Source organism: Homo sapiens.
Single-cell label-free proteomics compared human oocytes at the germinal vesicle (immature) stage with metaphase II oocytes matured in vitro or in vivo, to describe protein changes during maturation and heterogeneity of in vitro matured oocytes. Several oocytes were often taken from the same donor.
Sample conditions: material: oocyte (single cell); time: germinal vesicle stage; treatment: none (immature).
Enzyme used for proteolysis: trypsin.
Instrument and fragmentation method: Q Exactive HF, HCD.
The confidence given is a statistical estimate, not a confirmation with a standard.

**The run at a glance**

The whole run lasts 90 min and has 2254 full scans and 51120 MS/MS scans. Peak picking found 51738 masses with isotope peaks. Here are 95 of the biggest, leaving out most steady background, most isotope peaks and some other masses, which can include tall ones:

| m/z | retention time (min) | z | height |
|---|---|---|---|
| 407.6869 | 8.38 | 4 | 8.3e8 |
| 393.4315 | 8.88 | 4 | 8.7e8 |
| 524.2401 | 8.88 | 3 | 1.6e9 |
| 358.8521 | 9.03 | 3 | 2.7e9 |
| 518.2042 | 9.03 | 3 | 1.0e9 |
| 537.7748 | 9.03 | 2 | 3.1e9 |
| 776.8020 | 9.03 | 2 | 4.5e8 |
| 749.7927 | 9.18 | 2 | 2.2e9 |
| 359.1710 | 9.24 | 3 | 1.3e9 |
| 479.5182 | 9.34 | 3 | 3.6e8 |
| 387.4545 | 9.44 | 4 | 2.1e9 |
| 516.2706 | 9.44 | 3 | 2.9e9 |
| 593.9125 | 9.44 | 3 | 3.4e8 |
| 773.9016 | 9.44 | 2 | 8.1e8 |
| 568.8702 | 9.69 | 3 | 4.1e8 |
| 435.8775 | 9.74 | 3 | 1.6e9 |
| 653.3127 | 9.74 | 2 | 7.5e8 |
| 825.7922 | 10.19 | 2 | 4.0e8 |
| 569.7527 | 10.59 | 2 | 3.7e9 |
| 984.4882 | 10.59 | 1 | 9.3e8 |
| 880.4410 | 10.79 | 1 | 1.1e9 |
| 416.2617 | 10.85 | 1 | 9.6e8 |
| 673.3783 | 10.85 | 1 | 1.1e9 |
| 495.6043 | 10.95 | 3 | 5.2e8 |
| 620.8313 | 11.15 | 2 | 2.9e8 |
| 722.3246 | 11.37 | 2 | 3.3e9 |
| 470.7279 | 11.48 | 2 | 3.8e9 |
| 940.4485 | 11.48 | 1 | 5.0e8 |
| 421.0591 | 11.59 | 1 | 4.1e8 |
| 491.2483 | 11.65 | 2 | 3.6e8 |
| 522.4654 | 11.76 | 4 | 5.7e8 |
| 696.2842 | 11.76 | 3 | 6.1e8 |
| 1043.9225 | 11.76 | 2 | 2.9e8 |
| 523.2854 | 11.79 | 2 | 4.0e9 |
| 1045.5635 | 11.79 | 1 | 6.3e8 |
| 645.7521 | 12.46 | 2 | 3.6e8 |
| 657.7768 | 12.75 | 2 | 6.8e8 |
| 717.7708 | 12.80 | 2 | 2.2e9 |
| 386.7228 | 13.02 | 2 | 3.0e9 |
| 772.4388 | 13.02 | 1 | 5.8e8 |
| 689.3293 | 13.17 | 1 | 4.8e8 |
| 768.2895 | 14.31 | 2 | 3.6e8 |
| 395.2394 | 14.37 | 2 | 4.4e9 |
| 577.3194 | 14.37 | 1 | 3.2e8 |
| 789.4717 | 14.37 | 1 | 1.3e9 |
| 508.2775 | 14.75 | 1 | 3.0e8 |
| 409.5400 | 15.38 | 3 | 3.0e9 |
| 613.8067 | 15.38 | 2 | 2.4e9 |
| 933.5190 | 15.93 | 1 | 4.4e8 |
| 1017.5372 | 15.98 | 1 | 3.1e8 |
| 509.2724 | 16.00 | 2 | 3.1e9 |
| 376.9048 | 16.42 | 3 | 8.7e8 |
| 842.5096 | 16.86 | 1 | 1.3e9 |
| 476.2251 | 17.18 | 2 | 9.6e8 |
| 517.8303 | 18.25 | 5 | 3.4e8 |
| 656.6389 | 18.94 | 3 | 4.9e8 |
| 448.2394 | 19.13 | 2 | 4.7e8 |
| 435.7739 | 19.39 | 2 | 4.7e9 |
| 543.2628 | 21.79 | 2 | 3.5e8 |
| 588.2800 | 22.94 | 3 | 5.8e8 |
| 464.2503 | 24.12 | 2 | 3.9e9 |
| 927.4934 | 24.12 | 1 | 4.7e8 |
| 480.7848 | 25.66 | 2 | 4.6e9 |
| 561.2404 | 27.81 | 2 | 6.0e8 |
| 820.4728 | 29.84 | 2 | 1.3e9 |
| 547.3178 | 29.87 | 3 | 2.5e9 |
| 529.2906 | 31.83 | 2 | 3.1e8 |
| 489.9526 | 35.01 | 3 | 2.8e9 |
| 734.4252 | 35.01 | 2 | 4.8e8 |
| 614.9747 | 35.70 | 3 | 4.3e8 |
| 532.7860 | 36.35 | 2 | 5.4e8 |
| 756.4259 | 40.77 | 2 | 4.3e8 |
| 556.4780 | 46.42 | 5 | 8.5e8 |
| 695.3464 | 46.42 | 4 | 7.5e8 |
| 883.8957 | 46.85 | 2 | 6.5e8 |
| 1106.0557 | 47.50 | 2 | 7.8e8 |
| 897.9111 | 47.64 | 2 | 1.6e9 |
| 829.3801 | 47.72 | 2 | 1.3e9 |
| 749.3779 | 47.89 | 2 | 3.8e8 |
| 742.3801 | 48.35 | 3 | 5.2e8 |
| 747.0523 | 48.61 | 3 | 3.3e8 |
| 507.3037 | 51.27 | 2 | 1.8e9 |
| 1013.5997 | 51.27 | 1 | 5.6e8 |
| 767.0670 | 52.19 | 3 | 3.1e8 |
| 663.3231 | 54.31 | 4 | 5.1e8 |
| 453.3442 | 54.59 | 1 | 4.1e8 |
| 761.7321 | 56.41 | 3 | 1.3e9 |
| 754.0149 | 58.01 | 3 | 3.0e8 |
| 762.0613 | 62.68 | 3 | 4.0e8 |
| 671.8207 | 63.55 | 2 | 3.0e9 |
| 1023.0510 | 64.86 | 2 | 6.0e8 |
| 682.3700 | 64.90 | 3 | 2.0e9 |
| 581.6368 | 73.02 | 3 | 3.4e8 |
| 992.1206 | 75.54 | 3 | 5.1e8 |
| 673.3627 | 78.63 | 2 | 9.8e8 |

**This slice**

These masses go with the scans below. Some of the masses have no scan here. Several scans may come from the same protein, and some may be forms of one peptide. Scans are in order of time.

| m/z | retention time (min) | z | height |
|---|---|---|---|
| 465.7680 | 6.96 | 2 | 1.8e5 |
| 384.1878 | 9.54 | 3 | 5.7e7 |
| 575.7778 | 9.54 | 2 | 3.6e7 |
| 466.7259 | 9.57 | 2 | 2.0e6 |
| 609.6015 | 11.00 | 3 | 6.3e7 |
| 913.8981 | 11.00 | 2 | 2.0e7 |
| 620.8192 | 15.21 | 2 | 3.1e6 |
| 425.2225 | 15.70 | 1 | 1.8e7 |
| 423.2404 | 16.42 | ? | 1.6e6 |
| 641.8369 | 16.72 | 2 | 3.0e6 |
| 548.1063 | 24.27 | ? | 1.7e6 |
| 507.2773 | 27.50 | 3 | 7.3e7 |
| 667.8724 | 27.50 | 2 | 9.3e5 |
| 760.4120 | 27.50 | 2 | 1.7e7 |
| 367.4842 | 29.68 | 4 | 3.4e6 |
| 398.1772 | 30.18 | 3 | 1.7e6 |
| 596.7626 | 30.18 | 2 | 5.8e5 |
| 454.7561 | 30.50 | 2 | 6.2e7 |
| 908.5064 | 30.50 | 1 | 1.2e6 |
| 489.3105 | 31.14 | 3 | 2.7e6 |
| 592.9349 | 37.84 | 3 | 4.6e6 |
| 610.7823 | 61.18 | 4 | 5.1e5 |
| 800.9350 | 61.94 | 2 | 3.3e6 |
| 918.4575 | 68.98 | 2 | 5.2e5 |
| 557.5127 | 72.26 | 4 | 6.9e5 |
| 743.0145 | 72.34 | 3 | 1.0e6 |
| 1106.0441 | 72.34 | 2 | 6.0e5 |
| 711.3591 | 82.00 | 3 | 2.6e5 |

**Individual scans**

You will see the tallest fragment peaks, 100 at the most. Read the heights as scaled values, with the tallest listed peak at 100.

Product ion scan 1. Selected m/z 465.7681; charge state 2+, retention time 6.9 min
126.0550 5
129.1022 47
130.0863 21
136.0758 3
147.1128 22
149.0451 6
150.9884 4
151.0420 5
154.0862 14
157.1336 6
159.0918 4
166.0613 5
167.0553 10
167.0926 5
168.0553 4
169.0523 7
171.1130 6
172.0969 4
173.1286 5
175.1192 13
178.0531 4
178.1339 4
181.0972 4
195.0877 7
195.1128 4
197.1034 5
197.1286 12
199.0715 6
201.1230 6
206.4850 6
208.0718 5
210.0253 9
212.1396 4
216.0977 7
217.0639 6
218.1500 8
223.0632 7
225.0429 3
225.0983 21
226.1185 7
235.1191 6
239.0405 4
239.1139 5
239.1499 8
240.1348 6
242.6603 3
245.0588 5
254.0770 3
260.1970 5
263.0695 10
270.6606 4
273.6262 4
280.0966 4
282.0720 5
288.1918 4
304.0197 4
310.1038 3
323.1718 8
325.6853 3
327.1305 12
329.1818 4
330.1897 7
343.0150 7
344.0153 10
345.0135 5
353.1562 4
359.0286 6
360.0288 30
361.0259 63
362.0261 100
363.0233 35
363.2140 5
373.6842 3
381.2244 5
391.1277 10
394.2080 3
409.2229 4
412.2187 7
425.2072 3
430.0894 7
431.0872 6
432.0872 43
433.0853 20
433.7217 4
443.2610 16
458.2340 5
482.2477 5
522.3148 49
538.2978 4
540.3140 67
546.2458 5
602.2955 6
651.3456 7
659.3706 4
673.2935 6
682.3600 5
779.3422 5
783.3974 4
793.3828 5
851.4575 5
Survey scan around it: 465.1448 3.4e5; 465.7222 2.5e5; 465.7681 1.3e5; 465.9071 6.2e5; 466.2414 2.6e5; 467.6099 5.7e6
Interpretation: no peptide assigned

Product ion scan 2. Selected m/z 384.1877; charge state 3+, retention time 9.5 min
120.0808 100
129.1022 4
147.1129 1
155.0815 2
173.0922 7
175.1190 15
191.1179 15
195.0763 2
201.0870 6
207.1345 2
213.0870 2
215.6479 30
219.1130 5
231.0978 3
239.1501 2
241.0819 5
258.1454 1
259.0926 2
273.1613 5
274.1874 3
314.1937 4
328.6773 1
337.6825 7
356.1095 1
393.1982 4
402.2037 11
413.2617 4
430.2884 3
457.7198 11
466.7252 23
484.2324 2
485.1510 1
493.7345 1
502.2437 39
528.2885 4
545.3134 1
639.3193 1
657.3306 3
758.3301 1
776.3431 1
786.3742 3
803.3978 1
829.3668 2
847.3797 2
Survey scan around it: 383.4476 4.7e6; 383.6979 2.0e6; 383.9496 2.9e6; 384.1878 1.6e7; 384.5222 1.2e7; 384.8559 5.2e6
Interpretation: FAEEEDVRR
Match confidence: 0.99
Not ruled out: none
Source protein: NACHT, LRR and PYD domains-containing protein 5 (NLRP5, P59047)
Explained peaks: Imm-F at 120.0808, int AE-CO at 173.0922, y1 at 175.1190, a2 at 191.1179, int AE at 201.0870, y3-NH3++ at 207.1345, y3++ at 215.6479, b2 at 219.1130, int EE-CO at 231.0978, int EE-H2O at 241.0819, int EE at 259.0926, y4++ at 273.1613, y2-NH3 at 314.1937, y5-H2O++ at 328.6773, y5++ at 337.6825, y6-H2O++ at 393.1982, y6++ at 402.2037, y3-NH3 at 413.2617, y3 at 430.2884, y7-H2O++ at 457.7198, y7++ at 466.7252, y8-NH3++ at 493.7345, y8++ at 502.2437, y4-NH3 at 528.2885, y4 at 545.3134, y5-NH3 at 657.3306, y6-NH3 at 786.3742, y6 at 803.3978

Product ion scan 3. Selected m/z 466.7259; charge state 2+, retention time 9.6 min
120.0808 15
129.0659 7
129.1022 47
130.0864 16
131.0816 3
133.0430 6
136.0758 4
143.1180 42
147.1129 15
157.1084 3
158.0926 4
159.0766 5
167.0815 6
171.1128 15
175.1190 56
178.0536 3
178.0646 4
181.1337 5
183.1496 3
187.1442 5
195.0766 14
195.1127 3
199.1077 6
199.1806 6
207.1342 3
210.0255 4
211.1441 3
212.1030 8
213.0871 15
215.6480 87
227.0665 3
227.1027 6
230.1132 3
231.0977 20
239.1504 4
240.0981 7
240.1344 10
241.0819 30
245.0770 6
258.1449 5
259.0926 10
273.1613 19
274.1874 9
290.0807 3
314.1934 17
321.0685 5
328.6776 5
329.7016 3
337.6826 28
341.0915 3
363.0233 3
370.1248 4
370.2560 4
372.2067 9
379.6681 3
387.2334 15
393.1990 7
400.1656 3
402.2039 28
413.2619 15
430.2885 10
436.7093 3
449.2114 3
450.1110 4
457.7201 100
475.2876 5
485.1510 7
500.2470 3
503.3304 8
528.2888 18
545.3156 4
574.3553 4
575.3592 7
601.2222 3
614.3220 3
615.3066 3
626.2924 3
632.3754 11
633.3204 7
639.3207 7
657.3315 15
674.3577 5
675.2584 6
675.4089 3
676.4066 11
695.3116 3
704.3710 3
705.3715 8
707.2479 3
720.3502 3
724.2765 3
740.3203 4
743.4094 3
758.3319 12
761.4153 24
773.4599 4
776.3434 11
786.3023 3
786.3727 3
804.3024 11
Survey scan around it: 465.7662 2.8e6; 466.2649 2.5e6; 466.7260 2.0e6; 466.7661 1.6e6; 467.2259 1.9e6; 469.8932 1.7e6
Against scan 2, this peptide measures about 218.10 Da lighter. Recurring here: that scan's y1, y3, y4, y4++, y5++ and y6++.
Interpretation: EEEDVRR
Match confidence: 0.98
Not ruled out: none
Source protein: NACHT, LRR and PYD domains-containing protein 5 (NLRP5, P59047)
Explained peaks: y1-H2O at 157.1084, y1-NH3 at 158.0926, y1 at 175.1190, int ED-H2O at 227.0665, a2 at 231.0977, b2-H2O at 241.0819, int ED at 245.0770, b2 at 259.0926, y4++ at 273.1613, y2-NH3 at 314.1934, y5-H2O++ at 328.6776, y5++ at 337.6826, b3-H2O at 370.1248, b6++ at 379.6681, y6-H2O++ at 393.1990, y6++ at 402.2039, y3-NH3 at 413.2619, y3 at 430.2885, p-H2O++ at 457.7201, b4-H2O at 485.1510, int EDVR at 500.2470, y4-NH3 at 528.2888, y4 at 545.3156, y5-NH3 at 657.3315, y5 at 674.3577, b6-H2O at 740.3203, b6 at 758.3319, y6-NH3 at 786.3727

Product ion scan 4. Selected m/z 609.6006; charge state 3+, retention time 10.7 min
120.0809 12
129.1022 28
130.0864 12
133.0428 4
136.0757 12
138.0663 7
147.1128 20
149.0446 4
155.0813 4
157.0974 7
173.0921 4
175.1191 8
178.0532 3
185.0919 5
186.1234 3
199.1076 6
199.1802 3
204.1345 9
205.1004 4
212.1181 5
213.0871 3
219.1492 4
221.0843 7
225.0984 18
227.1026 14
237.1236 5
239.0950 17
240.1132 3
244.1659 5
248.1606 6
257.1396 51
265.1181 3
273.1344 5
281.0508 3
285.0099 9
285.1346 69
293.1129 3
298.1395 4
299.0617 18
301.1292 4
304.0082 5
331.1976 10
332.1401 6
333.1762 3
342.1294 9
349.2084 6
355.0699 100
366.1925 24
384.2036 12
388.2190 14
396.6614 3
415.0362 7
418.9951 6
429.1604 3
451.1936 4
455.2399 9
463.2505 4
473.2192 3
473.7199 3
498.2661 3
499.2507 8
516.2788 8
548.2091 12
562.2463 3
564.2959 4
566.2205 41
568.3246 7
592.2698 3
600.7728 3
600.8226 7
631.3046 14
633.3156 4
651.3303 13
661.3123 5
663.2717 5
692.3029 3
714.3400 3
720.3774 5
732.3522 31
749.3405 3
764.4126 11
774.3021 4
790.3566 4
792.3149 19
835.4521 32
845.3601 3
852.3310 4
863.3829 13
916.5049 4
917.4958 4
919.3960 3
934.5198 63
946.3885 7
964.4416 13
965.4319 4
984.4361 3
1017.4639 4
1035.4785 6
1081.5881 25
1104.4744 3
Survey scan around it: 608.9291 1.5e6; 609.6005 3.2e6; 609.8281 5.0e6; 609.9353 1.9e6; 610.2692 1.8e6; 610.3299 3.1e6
Interpretation: HSPEDPEATMTDQGPSK
Match confidence: 0.99
Not ruled out: none
Source protein: NACHT, LRR and PYD domains-containing protein 5 (NLRP5, P59047)
Explained peaks: y1-H2O at 129.1022, y1-NH3 at 130.0864, y1 at 147.1128, y3-H2O++ at 157.0974, b2 at 225.0984, int PEA at 298.1395, y3 at 331.1976, b6++ at 332.1401, int PED at 342.1294, y4 at 388.2190, b7++ at 396.6614, int SPED at 429.1604, b4 at 451.1936, y9-H2O++ at 473.7199, y5-H2O at 498.2661, y5-NH3 at 499.2507, y5 at 516.2788, b5-H2O at 548.2091, b5 at 566.2205, y6 at 631.3046, b6 at 663.2717, y7-H2O at 714.3400, y7 at 732.3522, b7-H2O at 774.3021, b7 at 792.3149, y16++ at 845.3601, b9-H2O at 946.3885, y9 at 964.4416, y10-H2O at 1017.4639, y10 at 1035.4785
Probable co-eluting peptide: HFVALSTNTTK/2 at m/z 609.83, with y2 at 248.1606, b2 at 285.1346, y3 at 349.2084, b3 at 384.2036, b4 at 455.2399, y4 at 463.2505, y5 at 564.2959, b5 at 568.3246, y6 at 651.3303, y7 at 764.4126, y8 at 835.4521, y9 at 934.5198, y10 at 1081.5881

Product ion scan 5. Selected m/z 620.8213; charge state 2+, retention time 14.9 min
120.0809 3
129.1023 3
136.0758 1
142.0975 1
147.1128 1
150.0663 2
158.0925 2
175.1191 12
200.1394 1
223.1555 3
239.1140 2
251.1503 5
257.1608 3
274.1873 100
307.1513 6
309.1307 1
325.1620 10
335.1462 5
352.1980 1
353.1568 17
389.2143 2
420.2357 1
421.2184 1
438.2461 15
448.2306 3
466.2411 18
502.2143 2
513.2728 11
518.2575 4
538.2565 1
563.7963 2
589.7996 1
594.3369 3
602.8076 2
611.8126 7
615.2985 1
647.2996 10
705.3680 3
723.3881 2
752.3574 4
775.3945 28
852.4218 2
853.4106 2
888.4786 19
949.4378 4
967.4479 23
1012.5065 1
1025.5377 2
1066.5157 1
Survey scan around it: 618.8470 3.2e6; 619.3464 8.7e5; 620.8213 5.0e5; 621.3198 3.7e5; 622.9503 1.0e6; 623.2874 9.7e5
Interpretation: GGTHLKEEDVR
Match confidence: 0.99
Not ruled out: none
Source protein: NACHT, LRR and PYD domains-containing protein 5 (NLRP5, P59047)
Explained peaks: y1-NH3 at 158.0925, y1 at 175.1191, int HL-CO at 223.1555, int TH at 239.1140, int HL at 251.1503, y2-NH3 at 257.1608, y2 at 274.1873, a4 at 325.1620, b4-H2O at 335.1462, int THL at 352.1980, b4 at 353.1568, y3 at 389.2143, a5 at 438.2461, b5-H2O at 448.2306, b5 at 466.2411, int KEED at 502.2143, y8++ at 513.2728, y4 at 518.2575, y9++ at 563.7963, b6 at 594.3369, p-H2O++ at 611.8126, y5 at 647.2996, b7-H2O at 705.3680, y6 at 775.3945, b8 at 852.4218, y7 at 888.4786, b9-H2O at 949.4378, b9 at 967.4479, y8 at 1025.5377, b10 at 1066.5157

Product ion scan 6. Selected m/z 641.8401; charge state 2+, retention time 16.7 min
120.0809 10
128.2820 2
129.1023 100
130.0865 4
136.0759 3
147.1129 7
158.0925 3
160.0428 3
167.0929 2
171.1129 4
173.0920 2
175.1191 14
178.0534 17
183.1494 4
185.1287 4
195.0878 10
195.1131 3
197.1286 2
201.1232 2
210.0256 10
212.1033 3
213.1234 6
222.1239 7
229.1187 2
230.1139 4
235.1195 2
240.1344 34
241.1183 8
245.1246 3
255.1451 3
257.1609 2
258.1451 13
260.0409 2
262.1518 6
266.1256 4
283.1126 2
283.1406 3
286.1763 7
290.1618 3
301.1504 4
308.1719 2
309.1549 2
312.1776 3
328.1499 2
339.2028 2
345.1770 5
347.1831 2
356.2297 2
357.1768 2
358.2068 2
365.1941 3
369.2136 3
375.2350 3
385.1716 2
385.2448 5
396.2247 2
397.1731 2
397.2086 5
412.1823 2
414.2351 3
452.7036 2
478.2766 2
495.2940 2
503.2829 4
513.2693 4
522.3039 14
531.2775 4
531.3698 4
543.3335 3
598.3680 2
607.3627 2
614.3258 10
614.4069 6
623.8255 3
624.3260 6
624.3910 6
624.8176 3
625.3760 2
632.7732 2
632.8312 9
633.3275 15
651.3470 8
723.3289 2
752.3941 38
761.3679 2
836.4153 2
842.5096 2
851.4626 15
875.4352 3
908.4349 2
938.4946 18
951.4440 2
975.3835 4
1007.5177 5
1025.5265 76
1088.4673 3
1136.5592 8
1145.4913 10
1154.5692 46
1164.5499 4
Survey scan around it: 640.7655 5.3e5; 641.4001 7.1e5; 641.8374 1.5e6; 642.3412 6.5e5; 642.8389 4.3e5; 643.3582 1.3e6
Interpretation: KESSVTEFISR
Match confidence: 0.99
Not ruled out: none
Source protein: NACHT, LRR and PYD domains-containing protein 5 (NLRP5, P59047)
Explained peaks: Imm-F at 120.0809, y1-NH3 at 158.0925, y1 at 175.1191, int VT at 201.1232, b2-H2O at 240.1344, b2-NH3 at 241.1183, y2-NH3 at 245.1246, b2 at 258.1451, y2 at 262.1518, b3-NH3 at 328.1499, b3 at 345.1770, y3-NH3 at 358.2068, y3 at 375.2350, a5 at 503.2829, y9++ at 513.2693, y4 at 522.3039, b5 at 531.2775, p-H2O++ at 632.8312, p-NH3++ at 633.3275, y5 at 651.3470, y6 at 752.3941, b7 at 761.3679, y7 at 851.4626, b8 at 908.4349, y8 at 938.4946, y9-H2O at 1007.5177, y9 at 1025.5265, y10-H2O at 1136.5592, y10 at 1154.5692

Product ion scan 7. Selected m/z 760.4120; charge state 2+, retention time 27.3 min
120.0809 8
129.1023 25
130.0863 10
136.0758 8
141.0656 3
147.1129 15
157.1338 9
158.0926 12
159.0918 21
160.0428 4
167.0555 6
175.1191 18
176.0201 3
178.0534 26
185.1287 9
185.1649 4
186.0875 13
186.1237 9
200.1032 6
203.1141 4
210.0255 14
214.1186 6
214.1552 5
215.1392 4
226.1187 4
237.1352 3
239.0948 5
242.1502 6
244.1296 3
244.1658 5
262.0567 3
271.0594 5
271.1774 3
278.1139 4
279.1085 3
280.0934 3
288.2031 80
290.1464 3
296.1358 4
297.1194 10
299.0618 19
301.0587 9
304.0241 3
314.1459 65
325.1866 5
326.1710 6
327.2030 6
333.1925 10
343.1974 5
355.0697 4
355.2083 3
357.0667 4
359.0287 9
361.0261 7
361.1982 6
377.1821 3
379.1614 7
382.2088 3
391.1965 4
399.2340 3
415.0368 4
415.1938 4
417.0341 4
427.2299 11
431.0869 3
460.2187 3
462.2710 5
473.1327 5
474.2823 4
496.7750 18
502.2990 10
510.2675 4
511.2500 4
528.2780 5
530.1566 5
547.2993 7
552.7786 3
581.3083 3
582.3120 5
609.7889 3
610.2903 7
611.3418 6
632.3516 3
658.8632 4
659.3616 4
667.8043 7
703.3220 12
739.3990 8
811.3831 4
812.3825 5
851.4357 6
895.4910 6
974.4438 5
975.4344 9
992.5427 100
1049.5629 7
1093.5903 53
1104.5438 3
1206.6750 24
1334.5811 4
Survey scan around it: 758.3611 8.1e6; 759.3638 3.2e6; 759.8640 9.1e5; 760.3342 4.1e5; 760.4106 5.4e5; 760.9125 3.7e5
Interpretation: NAQITPGVQHLWR
Match confidence: 0.99
Not ruled out: none
Source protein: NACHT, LRR and PYD domains-containing protein 5 (NLRP5, P59047)
Explained peaks: a2 at 158.0926, Imm-W at 159.0918, y1 at 175.1191, b2 at 186.0875, int AQ at 200.1032, int QI-CO at 214.1552, int IT at 215.1392, int QI at 242.1502, b3-H2O at 296.1358, b3-NH3 at 297.1194, b3 at 314.1459, int QIT-H2O at 325.1866, int QIT at 343.1974, y2 at 361.1982, int PGVQ at 382.2088, a4 at 399.2340, b4 at 427.2299, y3 at 474.2823, y8++ at 496.7750, b5-H2O at 510.2675, b5-NH3 at 511.2500, b5 at 528.2780, y9++ at 547.2993, y4 at 611.3418, int PGVQHL at 632.3516, y11-H2O++ at 658.8632, y11-NH3++ at 659.3616, y5 at 739.3990, y7 at 895.4910, y8 at 992.5427, y9 at 1093.5903, y10 at 1206.6750

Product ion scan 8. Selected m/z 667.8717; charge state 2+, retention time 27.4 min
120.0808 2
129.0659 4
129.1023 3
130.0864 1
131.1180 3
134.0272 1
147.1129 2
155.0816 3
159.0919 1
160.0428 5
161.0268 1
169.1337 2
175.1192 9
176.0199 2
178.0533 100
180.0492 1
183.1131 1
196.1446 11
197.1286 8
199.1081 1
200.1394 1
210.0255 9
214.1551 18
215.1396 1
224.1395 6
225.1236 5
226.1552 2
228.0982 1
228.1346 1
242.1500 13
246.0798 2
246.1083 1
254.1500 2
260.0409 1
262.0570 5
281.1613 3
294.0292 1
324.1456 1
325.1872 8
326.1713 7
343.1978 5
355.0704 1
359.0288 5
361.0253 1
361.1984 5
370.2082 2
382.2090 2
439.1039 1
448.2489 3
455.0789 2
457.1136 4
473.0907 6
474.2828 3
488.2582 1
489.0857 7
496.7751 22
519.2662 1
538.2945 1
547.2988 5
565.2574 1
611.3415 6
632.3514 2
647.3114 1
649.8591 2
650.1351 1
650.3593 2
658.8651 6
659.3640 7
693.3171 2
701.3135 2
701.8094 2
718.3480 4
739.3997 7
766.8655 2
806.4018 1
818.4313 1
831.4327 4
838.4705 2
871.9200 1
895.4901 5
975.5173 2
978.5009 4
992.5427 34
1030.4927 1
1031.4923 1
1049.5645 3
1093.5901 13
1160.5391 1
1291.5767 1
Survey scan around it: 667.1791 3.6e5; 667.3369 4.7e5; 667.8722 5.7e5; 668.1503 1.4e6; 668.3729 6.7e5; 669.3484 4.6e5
Relative to scan 7, this peptide measures about 185.08 Da lighter. The two peak together, so the shorter may have broken off the longer in the ion source. Recurring here: that scan's y3, y4, y5, y7, y8, y8++, y9 and y9++. Shifted by that mass: scan 7's b4 to 242.1500 (b2 here), b5 to 343.1978 (b3 here).
Interpretation: QITPGVQHLWR
Match confidence: 0.99
Not ruled out: none
Source protein: NACHT, LRR and PYD domains-containing protein 5 (NLRP5, P59047)
Explained peaks: int PG at 155.0816, Imm-W at 159.0919, y1 at 175.1192, int IT-H2O at 197.1286, int TP at 199.1081, int VQ-CO at 200.1394, a2 at 214.1551, int IT at 215.1396, b2-H2O at 224.1395, b2-NH3 at 225.1236, int VQ at 228.1346, b2 at 242.1500, int PGV at 254.1500, b3-H2O at 325.1872, b3-NH3 at 326.1713, b3 at 343.1978, y2 at 361.1984, y5++ at 370.2082, int PGVQ at 382.2090, y7++ at 448.2489, y3 at 474.2828, y8-NH3++ at 488.2582, y8++ at 496.7751, int PGVQH at 519.2662, y9-H2O++ at 538.2945, y9++ at 547.2988, y4 at 611.3415, int PGVQHL at 632.3514, p-H2O++ at 658.8651, p-H2O++ isotope at 659.3640, y5 at 739.3997, y6 at 838.4705, y7 at 895.4901, y8-NH3 at 975.5173, y8 at 992.5427, y9 at 1093.5901

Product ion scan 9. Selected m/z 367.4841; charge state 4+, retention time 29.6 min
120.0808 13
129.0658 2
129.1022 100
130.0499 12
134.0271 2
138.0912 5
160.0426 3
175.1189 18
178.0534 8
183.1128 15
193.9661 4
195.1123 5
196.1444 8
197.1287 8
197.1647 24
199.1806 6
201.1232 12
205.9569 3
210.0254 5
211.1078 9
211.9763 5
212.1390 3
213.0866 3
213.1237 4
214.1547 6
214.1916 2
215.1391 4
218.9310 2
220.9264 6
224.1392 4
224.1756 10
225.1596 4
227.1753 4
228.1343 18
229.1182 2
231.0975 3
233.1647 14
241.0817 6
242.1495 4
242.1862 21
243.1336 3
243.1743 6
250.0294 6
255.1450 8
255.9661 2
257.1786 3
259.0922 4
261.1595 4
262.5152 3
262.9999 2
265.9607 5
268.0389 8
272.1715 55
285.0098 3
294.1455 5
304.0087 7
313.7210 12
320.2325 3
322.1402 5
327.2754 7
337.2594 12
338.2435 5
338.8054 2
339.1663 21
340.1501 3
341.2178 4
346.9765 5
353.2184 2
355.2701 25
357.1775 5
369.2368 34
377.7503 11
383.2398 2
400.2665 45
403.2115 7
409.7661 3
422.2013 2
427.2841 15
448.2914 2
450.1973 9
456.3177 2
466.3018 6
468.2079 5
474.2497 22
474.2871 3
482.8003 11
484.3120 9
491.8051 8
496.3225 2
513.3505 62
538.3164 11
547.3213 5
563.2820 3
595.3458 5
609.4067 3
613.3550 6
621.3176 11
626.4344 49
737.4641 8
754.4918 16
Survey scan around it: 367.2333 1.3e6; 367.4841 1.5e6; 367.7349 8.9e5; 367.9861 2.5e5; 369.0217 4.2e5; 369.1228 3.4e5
Interpretation: KLLEEVQLLKPR selected as M+1
Match confidence: 0.99
Not ruled out: none
Source protein: NACHT, LRR and PYD domains-containing protein 5 (NLRP5, P59047)
Explained peaks: y1 at 175.1189, int LL-CO at 199.1806, int EV-CO at 201.1232, int EV-H2O at 211.1078, int QL-CO at 214.1547, a2 at 214.1916, int LE-CO at 215.1391, b2-H2O at 224.1756, b2-NH3 at 225.1596, int LL at 227.1753, int VQ at 228.1343, int EV at 229.1182, int EE-CO at 231.0975, int EE-H2O at 241.0817, int QL at 242.1495, b2 at 242.1862, int LE at 243.1336, y2-NH3 at 255.1450, y4++ at 257.1786, int EE at 259.0922, y2 at 272.1715, y5++ at 313.7210, a3 at 327.2754, b3-H2O at 337.2594, b3-NH3 at 338.2435, int EVQ-H2O at 339.1663, int VQL at 341.2178, b3 at 355.2701, int EVQ at 357.1775, y6-NH3++ at 369.2368, y6++ at 377.7503, y3-NH3 at 383.2398, y3 at 400.2665, y7++ at 427.2841, a4 at 456.3177, b4-H2O at 466.3018, y8-H2O++ at 482.8003, b4 at 484.3120, y8++ at 491.8051, y4-NH3 at 496.3225, y4 at 513.3505, y9-H2O++ at 547.3213, b5-H2O at 595.3458, y5-NH3 at 609.4067, b5 at 613.3550, y5 at 626.4344, y6-NH3 at 737.4641, y6 at 754.4918

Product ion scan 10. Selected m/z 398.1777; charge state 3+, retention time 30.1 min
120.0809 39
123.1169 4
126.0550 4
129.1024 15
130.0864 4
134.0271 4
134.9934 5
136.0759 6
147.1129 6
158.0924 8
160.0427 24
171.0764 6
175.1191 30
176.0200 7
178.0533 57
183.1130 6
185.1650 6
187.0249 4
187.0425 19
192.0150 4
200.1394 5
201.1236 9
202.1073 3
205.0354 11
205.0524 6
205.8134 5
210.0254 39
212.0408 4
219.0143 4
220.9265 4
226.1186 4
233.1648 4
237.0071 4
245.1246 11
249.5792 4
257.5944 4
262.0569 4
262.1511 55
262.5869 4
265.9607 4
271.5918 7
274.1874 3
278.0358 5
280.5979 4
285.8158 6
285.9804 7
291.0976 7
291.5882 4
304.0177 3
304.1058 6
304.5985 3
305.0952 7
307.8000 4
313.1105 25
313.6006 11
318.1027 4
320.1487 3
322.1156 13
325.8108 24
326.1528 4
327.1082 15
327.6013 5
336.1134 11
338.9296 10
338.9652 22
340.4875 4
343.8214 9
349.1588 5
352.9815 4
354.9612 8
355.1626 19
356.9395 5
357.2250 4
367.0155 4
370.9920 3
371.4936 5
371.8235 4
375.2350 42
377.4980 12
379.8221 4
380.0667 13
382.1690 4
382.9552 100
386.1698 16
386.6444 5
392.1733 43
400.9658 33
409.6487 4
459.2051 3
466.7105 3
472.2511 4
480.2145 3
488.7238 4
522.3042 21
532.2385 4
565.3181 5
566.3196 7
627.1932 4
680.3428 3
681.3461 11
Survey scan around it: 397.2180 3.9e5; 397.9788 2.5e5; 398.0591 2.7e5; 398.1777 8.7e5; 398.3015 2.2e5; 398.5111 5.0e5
Compared with scan 6, the neutral mass is about 90.15 Da lighter. The peaks in common include scan 6's y1, y2, y3 and y4.
Interpretation: ESSVTEFISR plus a calcium ion in place of two protons (+37.947 Da), site not determined
Match confidence: 0.90
Not ruled out: none
Source protein: NACHT, LRR and PYD domains-containing protein 5 (NLRP5, P59047)
Explained peaks: Imm-F at 120.0809, y1-NH3 at 158.0924, y1 at 175.1191, y2-NH3 at 245.1246, y2 at 262.1511, y8+++ at 326.1528, y9+++ at 355.1626, y3-H2O at 357.2250, y3 at 375.2350, p-H2O+++ at 392.1733, y8-NH3++ at 480.2145, y8++ at 488.7238, y4 at 522.3042, y9++ at 532.2385

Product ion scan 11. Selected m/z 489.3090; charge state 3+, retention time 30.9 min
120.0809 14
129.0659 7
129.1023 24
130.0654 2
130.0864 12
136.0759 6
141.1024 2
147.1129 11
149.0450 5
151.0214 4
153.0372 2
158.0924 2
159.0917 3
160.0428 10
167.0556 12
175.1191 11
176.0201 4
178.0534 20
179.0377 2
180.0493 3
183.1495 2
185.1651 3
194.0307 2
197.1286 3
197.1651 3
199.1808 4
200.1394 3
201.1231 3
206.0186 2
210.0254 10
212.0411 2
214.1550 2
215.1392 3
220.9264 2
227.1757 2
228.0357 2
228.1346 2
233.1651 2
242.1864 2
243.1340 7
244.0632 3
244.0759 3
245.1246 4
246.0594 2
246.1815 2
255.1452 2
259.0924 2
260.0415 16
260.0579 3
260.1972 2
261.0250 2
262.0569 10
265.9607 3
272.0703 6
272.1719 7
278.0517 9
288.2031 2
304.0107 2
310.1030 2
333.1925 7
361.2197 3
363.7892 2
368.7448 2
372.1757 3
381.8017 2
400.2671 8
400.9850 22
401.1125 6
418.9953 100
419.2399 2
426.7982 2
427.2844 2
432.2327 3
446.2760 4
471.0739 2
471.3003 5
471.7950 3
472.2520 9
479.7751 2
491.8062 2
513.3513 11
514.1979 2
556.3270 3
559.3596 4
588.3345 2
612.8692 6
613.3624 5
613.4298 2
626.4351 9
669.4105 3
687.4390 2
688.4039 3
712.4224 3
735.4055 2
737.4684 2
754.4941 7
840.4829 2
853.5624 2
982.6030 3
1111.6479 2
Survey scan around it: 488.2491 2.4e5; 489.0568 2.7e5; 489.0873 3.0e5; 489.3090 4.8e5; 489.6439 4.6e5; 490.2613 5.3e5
Interpretation: KLLEEVQLLKPR
Match confidence: 0.99
Not ruled out: none
Source protein: NACHT, LRR and PYD domains-containing protein 5 (NLRP5, P59047)
Explained peaks: y1-NH3 at 158.0924, y1 at 175.1191, b2 at 242.1864, y2-NH3 at 255.1452, y2 at 272.1719, y3 at 400.2671, y7++ at 427.2844, y8++ at 491.8062, y4 at 513.3513, y9++ at 556.3270, y10++ at 612.8692, y5 at 626.4351, y11++ at 669.4105, b6 at 712.4224, y6-NH3 at 737.4684, y6 at 754.4941, b7 at 840.4829, y7 at 853.5624, y8 at 982.6030, y9 at 1111.6479

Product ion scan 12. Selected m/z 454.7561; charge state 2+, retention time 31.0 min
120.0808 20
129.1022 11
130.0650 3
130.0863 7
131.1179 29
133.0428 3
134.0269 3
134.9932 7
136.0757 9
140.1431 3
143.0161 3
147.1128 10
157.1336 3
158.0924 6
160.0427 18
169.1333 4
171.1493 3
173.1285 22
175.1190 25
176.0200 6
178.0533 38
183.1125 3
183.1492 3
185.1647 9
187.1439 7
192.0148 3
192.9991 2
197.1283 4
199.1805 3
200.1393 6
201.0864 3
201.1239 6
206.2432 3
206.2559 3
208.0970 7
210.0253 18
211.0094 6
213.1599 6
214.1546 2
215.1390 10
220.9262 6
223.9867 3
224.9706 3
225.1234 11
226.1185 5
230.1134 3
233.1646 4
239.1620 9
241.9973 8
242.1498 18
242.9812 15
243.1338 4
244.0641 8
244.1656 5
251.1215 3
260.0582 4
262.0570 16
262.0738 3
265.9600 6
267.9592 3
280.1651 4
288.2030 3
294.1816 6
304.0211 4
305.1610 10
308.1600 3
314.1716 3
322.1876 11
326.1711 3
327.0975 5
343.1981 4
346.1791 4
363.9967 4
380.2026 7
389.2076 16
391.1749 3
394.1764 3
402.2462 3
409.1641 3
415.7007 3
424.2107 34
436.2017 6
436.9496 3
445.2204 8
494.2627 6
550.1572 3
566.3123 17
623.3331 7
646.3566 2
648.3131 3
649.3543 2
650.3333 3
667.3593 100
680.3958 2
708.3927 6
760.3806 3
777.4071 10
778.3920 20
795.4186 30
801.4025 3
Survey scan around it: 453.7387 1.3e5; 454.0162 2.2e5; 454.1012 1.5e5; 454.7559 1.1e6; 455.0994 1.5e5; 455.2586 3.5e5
Interpretation: IQTLMFR
Match confidence: 0.99
Not ruled out: none
Source protein: NACHT, LRR and PYD domains-containing protein 5 (NLRP5, P59047)
Explained peaks: Imm-F at 120.0808, y1-NH3 at 158.0924, y1 at 175.1190, a2 at 214.1546, b2-NH3 at 225.1234, b2 at 242.1498, y2-NH3 at 305.1610, y2 at 322.1876, b3-NH3 at 326.1711, b3 at 343.1981, int TLM at 346.1791, y6-H2O++ at 389.2076, y3-NH3 at 436.2017, y4 at 566.3123, y5-H2O at 649.3543, y5-NH3 at 650.3333, y5 at 667.3593, y6-H2O at 777.4071, y6-NH3 at 778.3920, y6 at 795.4186

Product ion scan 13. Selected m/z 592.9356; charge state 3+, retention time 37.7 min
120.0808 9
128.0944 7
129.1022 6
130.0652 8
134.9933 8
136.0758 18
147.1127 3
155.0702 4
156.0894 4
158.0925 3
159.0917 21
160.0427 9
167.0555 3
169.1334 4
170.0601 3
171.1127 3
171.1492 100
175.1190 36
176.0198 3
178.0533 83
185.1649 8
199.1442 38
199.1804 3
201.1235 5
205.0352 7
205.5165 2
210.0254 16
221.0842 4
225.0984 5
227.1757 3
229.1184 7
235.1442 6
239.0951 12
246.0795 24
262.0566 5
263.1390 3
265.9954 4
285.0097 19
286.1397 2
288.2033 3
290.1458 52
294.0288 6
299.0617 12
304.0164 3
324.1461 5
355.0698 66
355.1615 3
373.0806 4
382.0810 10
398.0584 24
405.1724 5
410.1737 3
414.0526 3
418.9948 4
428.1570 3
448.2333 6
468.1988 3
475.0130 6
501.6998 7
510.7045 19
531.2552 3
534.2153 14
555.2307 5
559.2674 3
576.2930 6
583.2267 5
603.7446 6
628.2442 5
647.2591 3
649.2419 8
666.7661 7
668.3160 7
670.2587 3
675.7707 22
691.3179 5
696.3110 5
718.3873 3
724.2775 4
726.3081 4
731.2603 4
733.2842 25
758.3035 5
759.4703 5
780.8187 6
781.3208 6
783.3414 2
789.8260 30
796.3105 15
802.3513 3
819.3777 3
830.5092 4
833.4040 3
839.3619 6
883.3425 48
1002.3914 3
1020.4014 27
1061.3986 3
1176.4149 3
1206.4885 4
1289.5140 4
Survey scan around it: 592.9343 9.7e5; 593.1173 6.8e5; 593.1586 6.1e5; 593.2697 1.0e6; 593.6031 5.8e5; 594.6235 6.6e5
Interpretation: VVIDGSWHSFDEDDR
Match confidence: 0.99
Not ruled out: none
Source protein: NACHT, LRR and PYD domains-containing protein 5 (NLRP5, P59047)
Explained peaks: Imm-F at 120.0808, y1-NH3 at 158.0925, Imm-W at 159.0917, a2 at 171.1492, y1 at 175.1190, b2 at 199.1442, int ID-CO at 201.1235, int HS at 225.0984, int ID at 229.1184, int IDG at 286.1397, y2 at 290.1458, int WH at 324.1461, y3 at 405.1724, int GSWH at 468.1988, y8-H2O++ at 501.6998, y8++ at 510.7045, y4 at 534.2153, y9++ at 603.7446, y10++ at 647.2591, y5 at 649.2419, y11-H2O++ at 666.7661, y11++ at 675.7707, y12-H2O++ at 724.2775, y12++ at 733.2842, y13-H2O++ at 780.8187, y13-H2O++ isotope at 781.3208, y13++ at 789.8260, y6 at 796.3105, y14++ at 839.3619, y7 at 883.3425, y8-H2O at 1002.3914, y8 at 1020.4014, y9 at 1206.4885

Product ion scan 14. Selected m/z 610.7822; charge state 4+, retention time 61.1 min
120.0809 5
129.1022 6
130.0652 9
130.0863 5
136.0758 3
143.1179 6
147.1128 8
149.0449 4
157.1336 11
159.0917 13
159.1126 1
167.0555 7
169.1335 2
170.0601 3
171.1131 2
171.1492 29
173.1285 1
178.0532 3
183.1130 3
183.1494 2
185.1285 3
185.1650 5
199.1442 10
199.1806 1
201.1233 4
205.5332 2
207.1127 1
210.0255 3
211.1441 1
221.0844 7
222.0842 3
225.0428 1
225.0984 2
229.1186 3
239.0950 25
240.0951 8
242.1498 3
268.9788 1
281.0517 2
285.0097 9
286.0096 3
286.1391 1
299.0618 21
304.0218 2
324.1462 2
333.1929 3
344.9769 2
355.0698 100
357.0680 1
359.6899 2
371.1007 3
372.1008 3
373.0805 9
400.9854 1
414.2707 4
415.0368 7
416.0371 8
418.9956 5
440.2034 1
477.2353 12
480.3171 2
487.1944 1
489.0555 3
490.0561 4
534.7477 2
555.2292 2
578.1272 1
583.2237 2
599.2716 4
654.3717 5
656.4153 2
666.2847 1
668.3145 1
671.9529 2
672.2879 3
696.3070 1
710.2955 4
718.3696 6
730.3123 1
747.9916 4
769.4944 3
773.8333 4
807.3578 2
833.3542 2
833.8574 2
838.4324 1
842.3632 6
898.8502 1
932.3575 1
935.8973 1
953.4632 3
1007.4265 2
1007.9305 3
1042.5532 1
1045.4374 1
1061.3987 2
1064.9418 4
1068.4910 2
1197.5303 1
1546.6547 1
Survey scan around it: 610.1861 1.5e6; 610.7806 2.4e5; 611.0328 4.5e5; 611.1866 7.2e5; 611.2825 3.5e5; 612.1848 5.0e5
Compared with scan 13, the neutral mass is about 663.31 Da heavier. The peaks in common include scan 13's b2. Moved by the same mass: scan 13's y1 to 838.4324 (y5 here), y2 to 953.4632 (y6 here), y3 to 1068.4910 (y7 here), y4 to 1197.5303 (y8 here), y7 to 1546.6547 (y11 here).
Interpretation: VVIDGSWHSFDEDDRYWWK
Match confidence: 0.99
Not ruled out: none
Source protein: NACHT, LRR and PYD domains-containing protein 5 (NLRP5, P59047)
Explained peaks: Imm-F at 120.0809, y1-H2O at 129.1022, y1-NH3 at 130.0863, Imm-Y at 136.0758, y1 at 147.1128, Imm-W at 159.0917, a2 at 171.1492, b2 at 199.1442, int IDG at 286.1391, y2 at 333.1929, y6++ at 477.2353, int HSFD at 487.1944, y7++ at 534.7477, y8++ at 599.2716, y15+++ at 671.9529, y15+++ isotope at 672.2879, y16+++ at 710.2955, y10++ at 730.3123, y17+++ at 747.9916, y11++ at 773.8333, y12-H2O++ at 833.3542, y12-NH3++ at 833.8574, y5 at 838.4324, y12++ at 842.3632, y6 at 953.4632, y15++ at 1007.4265, y15++ isotope at 1007.9305, y16++ at 1064.9418, y7 at 1068.4910, y8 at 1197.5303, y11 at 1546.6547

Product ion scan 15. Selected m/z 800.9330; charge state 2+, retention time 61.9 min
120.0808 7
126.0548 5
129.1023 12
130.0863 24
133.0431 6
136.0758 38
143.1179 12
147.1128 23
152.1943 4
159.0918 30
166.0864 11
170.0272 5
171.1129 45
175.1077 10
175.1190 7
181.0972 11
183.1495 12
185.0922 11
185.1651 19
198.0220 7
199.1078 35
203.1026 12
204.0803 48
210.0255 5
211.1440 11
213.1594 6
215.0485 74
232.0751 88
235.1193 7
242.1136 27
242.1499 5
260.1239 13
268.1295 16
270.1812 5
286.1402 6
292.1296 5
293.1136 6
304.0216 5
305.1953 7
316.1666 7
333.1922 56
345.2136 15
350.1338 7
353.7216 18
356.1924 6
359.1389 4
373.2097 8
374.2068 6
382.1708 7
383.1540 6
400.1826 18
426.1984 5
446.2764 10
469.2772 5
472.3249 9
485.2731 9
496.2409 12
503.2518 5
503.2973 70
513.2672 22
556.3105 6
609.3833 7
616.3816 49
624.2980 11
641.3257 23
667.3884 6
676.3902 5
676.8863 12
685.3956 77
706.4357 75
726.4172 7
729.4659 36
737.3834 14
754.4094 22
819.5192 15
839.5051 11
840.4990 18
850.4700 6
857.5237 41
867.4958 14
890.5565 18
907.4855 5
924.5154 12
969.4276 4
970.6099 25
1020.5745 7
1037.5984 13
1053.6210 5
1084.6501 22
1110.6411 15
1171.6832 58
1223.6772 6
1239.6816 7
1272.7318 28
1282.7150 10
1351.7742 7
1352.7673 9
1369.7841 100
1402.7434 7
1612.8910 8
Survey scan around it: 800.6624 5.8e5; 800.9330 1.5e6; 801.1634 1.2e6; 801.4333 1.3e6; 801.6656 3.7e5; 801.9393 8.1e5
Interpretation: AC[Carbamidomethyl]PTSNLQIIGLWK
Match confidence: 0.99
Not ruled out: none
Source protein: NACHT, LRR and PYD domains-containing protein 5 (NLRP5, P59047)
Explained peaks: y1-H2O at 129.1023, y1-NH3 at 130.0863, Imm-C(cam) at 133.0431, int IG-CO at 143.1179, y1 at 147.1128, Imm-W at 159.0918, int IG at 171.1129, int PT-H2O at 181.0972, int PT at 199.1078, a2 at 204.0803, b2 at 232.0751, int LQ at 242.1499, int PTS-H2O at 268.1295, int PTS at 286.1402, y2-NH3 at 316.1666, y2 at 333.1922, int NLQ at 356.1924, int C[Carbamidomethyl]PT at 359.1389, int PTSN at 400.1826, y3 at 446.2764, int NLQI at 469.2772, y4 at 503.2973, int PTSNL at 513.2672, y5 at 616.3816, int PTSNLQ at 641.3257, y12-H2O++ at 676.3902, y12-NH3++ at 676.8863, y12++ at 685.3956, y6 at 729.4659, y7-NH3 at 840.4990, y7 at 857.5237, y8 at 970.6099, y9 at 1084.6501, y10 at 1171.6832, y11 at 1272.7318, y12-H2O at 1351.7742, y12-NH3 at 1352.7673, y12 at 1369.7841

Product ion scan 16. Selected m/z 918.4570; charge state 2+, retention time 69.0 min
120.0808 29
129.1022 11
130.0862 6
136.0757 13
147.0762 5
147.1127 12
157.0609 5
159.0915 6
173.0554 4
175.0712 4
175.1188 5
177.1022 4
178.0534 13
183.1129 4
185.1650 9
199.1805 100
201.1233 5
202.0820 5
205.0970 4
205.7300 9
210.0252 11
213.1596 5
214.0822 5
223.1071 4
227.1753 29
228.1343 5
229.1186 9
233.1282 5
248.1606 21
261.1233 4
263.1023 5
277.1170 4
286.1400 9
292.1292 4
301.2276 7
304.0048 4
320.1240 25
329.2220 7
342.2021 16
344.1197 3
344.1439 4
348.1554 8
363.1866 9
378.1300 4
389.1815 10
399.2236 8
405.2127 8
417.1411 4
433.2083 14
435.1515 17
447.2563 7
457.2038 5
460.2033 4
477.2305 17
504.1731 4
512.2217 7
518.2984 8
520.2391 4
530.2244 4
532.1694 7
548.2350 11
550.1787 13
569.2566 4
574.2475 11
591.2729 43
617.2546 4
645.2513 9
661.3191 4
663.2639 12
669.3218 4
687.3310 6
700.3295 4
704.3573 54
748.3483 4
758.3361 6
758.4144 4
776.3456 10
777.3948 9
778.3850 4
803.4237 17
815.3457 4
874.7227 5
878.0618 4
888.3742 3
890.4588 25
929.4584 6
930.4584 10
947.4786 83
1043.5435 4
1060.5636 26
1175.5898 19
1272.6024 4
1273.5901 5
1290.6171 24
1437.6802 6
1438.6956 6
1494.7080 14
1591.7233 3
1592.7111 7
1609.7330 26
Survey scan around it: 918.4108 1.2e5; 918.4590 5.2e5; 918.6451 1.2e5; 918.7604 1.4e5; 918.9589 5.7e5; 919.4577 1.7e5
Interpretation: IIDGFDDLGSVLNNDTK
Match confidence: 0.99
Not ruled out: none
Source protein: NACHT, LRR and PYD domains-containing protein 5 (NLRP5, P59047)
Explained peaks: Imm-F at 120.0808, y1-H2O at 129.1022, y1-NH3 at 130.0862, y1 at 147.1127, int DG at 173.0554, int GF-CO at 177.1022, int VL-CO at 185.1650, a2 at 199.1805, int ID-CO at 201.1233, int GF at 205.0970, int VL at 213.1596, b2 at 227.1753, int LN at 228.1343, int ID at 229.1186, y2 at 248.1606, int FD at 263.1023, int IDG at 286.1400, int DGF at 320.1240, b3 at 342.2021, int NND at 344.1197, int DDL at 344.1439, y3 at 363.1866, int FDD at 378.1300, b4 at 399.2236, int IDGF at 433.2083, int DGFD at 435.1515, int LNND at 457.2038, y4-NH3 at 460.2033, y4 at 477.2305, y5-NH3 at 574.2475, y5 at 591.2729, b6 at 661.3191, y6-NH3 at 687.3310, y6 at 704.3573, a7 at 748.3483, b7-H2O at 758.3361, b7 at 776.3456, y7 at 803.4237, y8 at 890.4588, y9-NH3 at 930.4584, y9 at 947.4786, y10-NH3 at 1043.5435, y10 at 1060.5636, y11 at 1175.5898, y12-H2O at 1272.6024, y12-NH3 at 1273.5901, y12 at 1290.6171, y13 at 1437.6802, y13 isotope at 1438.6956, y14 at 1494.7080, y15-H2O at 1591.7233, y15-NH3 at 1592.7111, y15 at 1609.7330

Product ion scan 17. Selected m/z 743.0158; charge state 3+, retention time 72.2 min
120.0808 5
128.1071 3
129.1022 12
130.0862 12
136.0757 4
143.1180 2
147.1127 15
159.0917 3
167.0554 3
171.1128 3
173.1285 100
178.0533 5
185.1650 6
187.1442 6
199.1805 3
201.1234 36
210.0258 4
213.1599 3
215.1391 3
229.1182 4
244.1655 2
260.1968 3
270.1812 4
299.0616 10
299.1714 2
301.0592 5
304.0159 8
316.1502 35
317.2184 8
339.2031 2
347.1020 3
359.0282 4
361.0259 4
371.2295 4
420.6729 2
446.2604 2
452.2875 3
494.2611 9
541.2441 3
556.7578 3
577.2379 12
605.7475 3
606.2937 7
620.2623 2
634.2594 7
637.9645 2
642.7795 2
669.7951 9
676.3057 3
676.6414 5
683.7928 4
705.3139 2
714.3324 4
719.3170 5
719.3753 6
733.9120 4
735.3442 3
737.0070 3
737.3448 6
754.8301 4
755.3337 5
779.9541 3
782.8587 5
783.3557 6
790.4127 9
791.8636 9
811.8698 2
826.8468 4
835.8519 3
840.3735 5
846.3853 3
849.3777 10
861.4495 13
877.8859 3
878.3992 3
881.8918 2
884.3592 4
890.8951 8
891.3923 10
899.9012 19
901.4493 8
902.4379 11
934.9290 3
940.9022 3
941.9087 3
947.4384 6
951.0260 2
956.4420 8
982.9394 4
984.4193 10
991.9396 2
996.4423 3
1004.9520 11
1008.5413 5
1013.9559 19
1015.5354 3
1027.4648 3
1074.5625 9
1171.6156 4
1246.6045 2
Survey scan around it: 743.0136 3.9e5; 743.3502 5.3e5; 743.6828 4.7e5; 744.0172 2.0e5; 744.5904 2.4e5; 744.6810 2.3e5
Interpretation: SLDLTDNALGDGGVAALC[Carbamidomethyl]EGLK with a potassium ion in place of a proton (+37.956 Da) (unlocalised)
Match confidence: 0.90
Not ruled out: none
Source protein: NACHT, LRR and PYD domains-containing protein 5 (NLRP5, P59047)
Explained peaks: y1-H2O at 129.1022, y1-NH3 at 130.0862, int LG-CO at 143.1180, y1 at 147.1127, int LG at 171.1128, a2 at 173.1285, int LT-CO at 187.1442, b2 at 201.1234, int LT at 215.1391, int LD at 229.1182, y2 at 260.1968, int NAL at 299.1714, b3 at 316.1502, y3 at 317.2184, int C[Carbamidomethyl]EG at 347.1020, y4 at 446.2604, y5 at 606.2937, y19+++ at 637.9645, y13++ at 642.7795, y20+++ at 676.3057, y20+++ isotope at 676.6414, y6 at 719.3753, p-H2O+++ at 737.0070, p-NH3+++ at 737.3448, y16-H2O++ at 782.8587, y16-NH3++ at 783.3557, y7 at 790.4127, y16++ at 791.8636, y17-H2O++ at 840.3735, y17++ at 849.3777, y8 at 861.4495, y18-H2O++ at 890.8951, y18-NH3++ at 891.3923, y18++ at 899.9012, y19-H2O++ at 947.4384, y19++ at 956.4420, y20-H2O++ at 1004.9520, y20++ at 1013.9559, y11 at 1074.5625

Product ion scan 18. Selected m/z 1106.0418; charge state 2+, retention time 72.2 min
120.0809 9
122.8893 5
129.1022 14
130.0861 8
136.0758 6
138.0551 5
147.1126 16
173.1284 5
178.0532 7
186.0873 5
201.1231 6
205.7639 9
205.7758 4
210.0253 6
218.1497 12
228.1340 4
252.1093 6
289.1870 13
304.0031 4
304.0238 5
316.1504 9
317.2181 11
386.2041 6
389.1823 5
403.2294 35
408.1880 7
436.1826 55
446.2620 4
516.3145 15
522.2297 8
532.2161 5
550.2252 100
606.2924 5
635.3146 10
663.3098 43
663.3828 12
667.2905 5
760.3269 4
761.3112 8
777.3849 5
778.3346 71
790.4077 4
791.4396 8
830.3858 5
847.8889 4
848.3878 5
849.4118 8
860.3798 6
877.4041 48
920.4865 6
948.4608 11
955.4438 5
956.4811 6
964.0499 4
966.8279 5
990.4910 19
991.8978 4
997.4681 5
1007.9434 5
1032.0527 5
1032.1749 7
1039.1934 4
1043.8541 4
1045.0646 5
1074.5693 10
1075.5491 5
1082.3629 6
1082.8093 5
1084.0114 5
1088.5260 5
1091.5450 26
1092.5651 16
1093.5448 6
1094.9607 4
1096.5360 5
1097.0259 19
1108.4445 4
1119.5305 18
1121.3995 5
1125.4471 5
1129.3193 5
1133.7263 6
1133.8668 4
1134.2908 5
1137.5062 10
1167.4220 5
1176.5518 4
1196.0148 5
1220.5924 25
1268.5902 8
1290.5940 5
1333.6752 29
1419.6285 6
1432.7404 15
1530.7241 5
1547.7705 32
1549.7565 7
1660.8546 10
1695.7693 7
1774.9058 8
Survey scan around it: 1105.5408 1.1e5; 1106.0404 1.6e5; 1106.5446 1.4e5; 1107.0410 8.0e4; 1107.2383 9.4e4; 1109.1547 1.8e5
Interpretation: SLDLTDNALGDGGVAALC[Carbamidomethyl]EGLK plus a sodium ion in place of a proton (+21.982 Da), site not determined
Match confidence: 0.40
Not ruled out: none
Source protein: NACHT, LRR and PYD domains-containing protein 5 (NLRP5, P59047), if the peptide is right
Explained peaks: y1-H2O at 129.1022, y1-NH3 at 130.0861, y1 at 147.1126, a2 at 173.1284, b2 at 201.1231, b3 at 316.1504, y3 at 317.2181, y4 at 446.2620, y5 at 606.2924, y7 at 790.4077, b8 at 830.3858, y19++ at 948.4608, y20-NH3++ at 997.4681, y11 at 1074.5693, p-H2O++ at 1097.0259, b11 at 1137.5062, y13 at 1268.5902

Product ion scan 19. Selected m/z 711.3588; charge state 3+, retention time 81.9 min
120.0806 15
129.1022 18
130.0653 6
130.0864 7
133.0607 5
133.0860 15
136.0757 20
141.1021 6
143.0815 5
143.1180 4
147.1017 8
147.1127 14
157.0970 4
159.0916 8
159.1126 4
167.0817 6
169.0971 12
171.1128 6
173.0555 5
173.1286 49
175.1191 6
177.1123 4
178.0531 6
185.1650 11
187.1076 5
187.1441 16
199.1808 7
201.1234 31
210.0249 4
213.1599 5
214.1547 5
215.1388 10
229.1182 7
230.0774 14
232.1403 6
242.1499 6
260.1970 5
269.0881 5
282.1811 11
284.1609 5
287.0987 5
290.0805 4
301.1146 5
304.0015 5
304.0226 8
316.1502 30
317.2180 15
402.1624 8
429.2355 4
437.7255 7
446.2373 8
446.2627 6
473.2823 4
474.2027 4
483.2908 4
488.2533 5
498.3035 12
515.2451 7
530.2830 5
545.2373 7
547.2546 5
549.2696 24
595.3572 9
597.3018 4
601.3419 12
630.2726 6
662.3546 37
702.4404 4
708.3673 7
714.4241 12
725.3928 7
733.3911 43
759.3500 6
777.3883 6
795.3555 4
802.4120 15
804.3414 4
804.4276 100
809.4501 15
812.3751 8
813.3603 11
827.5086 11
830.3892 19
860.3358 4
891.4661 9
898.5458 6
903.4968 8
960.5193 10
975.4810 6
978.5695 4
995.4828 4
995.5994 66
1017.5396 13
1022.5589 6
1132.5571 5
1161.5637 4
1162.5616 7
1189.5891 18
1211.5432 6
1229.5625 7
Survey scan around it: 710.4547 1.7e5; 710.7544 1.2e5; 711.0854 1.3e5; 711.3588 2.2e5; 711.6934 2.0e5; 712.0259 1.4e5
Against scan 17, the neutral mass is about 94.97 Da lighter. Recurring here: that scan's b2, b3, y1, y2, y3 and y4.
Interpretation: SLDLTDNALGDGGVAALCEGLK
Match confidence: 0.99
Not ruled out: none
Source protein: NACHT, LRR and PYD domains-containing protein 5 (NLRP5, P59047)
Explained peaks: y1-H2O at 129.1022, y1-NH3 at 130.0864, int AA at 143.0815, int LG-CO at 143.1180, y1 at 147.1127, int GV at 157.0970, y3++ at 159.1126, int LG at 171.1128, int GD at 173.0555, a2 at 173.1286, int LT-CO at 187.1441, b2 at 201.1234, int LT at 215.1388, int LD at 229.1182, int DN at 230.0774, int ALG at 242.1499, y2 at 260.1970, int GDGG at 287.0987, int CEG at 290.0805, int DNA at 301.1146, b3 at 316.1502, y3 at 317.2180, int TDNA at 402.1624, b4 at 429.2355, y4 at 446.2627, b5 at 530.2830, y5 at 549.2696, y6 at 662.3546, y7 at 733.3911, b7 at 759.3500, y8 at 804.4276, b8-H2O at 812.3751, b8-NH3 at 813.3603, b8 at 830.3892, y9 at 903.4968, y10 at 960.5193, y11 at 1017.5396, y12 at 1132.5571, y13 at 1189.5891, b13-H2O at 1211.5432, b13 at 1229.5625

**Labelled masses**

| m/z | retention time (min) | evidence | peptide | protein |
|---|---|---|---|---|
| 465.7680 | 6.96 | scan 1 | not assigned | - |
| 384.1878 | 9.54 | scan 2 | FAEEEDVRR | NLRP5 |
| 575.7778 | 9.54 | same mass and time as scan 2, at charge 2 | FAEEEDVRR | NLRP5 |
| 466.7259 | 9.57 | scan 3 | EEEDVRR | NLRP5 |
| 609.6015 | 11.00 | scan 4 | HSPEDPEATMTDQGPSK | NLRP5 |
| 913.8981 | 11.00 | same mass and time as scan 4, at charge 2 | HSPEDPEATMTDQGPSK | NLRP5 |
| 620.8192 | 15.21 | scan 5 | GGTHLKEEDVR | NLRP5 |
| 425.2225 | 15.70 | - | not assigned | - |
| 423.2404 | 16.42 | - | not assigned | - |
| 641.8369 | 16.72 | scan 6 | KESSVTEFISR | NLRP5 |
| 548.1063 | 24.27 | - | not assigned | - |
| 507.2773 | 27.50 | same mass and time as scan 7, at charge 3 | NAQITPGVQHLWR | NLRP5 |
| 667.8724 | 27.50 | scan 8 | QITPGVQHLWR | NLRP5 |
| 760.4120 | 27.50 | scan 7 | NAQITPGVQHLWR | NLRP5 |
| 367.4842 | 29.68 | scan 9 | KLLEEVQLLKPR selected as M+1 | NLRP5 |
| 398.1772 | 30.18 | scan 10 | ESSVTEFISR with a calcium ion in place of two protons (+37.947 Da); the site is not settled | NLRP5 |
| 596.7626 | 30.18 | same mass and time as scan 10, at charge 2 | ESSVTEFISR plus a calcium ion in place of two protons (+37.947 Da), site not determined | NLRP5 |
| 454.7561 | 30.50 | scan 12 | IQTLMFR | NLRP5 |
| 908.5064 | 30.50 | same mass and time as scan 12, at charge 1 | IQTLMFR | NLRP5 |
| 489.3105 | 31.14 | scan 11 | KLLEEVQLLKPR | NLRP5 |
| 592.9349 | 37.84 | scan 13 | VVIDGSWHSFDEDDR | NLRP5 |
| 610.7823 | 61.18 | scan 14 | VVIDGSWHSFDEDDRYWWK | NLRP5 |
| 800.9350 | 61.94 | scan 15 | AC[Carbamidomethyl]PTSNLQIIGLWK | NLRP5 |
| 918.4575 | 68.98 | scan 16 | IIDGFDDLGSVLNNDTK | NLRP5 |
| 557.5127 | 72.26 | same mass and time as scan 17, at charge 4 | SLDLTDNALGDGGVAALC[Carbamidomethyl]EGLK with a potassium ion in place of a proton (+37.956 Da) (unlocalised) | NLRP5 |
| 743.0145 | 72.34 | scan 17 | SLDLTDNALGDGGVAALC[Carbamidomethyl]EGLK plus a potassium ion in place of a proton (+37.956 Da), site not determined | NLRP5 |
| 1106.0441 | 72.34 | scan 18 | SLDLTDNALGDGGVAALC[Carbamidomethyl]EGLK + a sodium ion in place of a proton (+21.982 Da) (site open) (only a guess) | NLRP5, if the peptide is right |
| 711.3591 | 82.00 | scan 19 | SLDLTDNALGDGGVAALCEGLK | NLRP5 |

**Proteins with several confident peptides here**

- Scans 2, 3, 4, 5, 6, 7, 8, 9, 10, 11, 12, 13, 14, 15, 16, 17 and 19: 15 peptides of NACHT, LRR and PYD domains-containing protein 5 (NLRP5, P59047). These scans cover residues 149-165, 243-251, 328-338, 360-376, 812-831, 845-855, 1069-1090, 1147-1160 and 1169-1199 of its 1200 residues. Scan 18 may belong here too.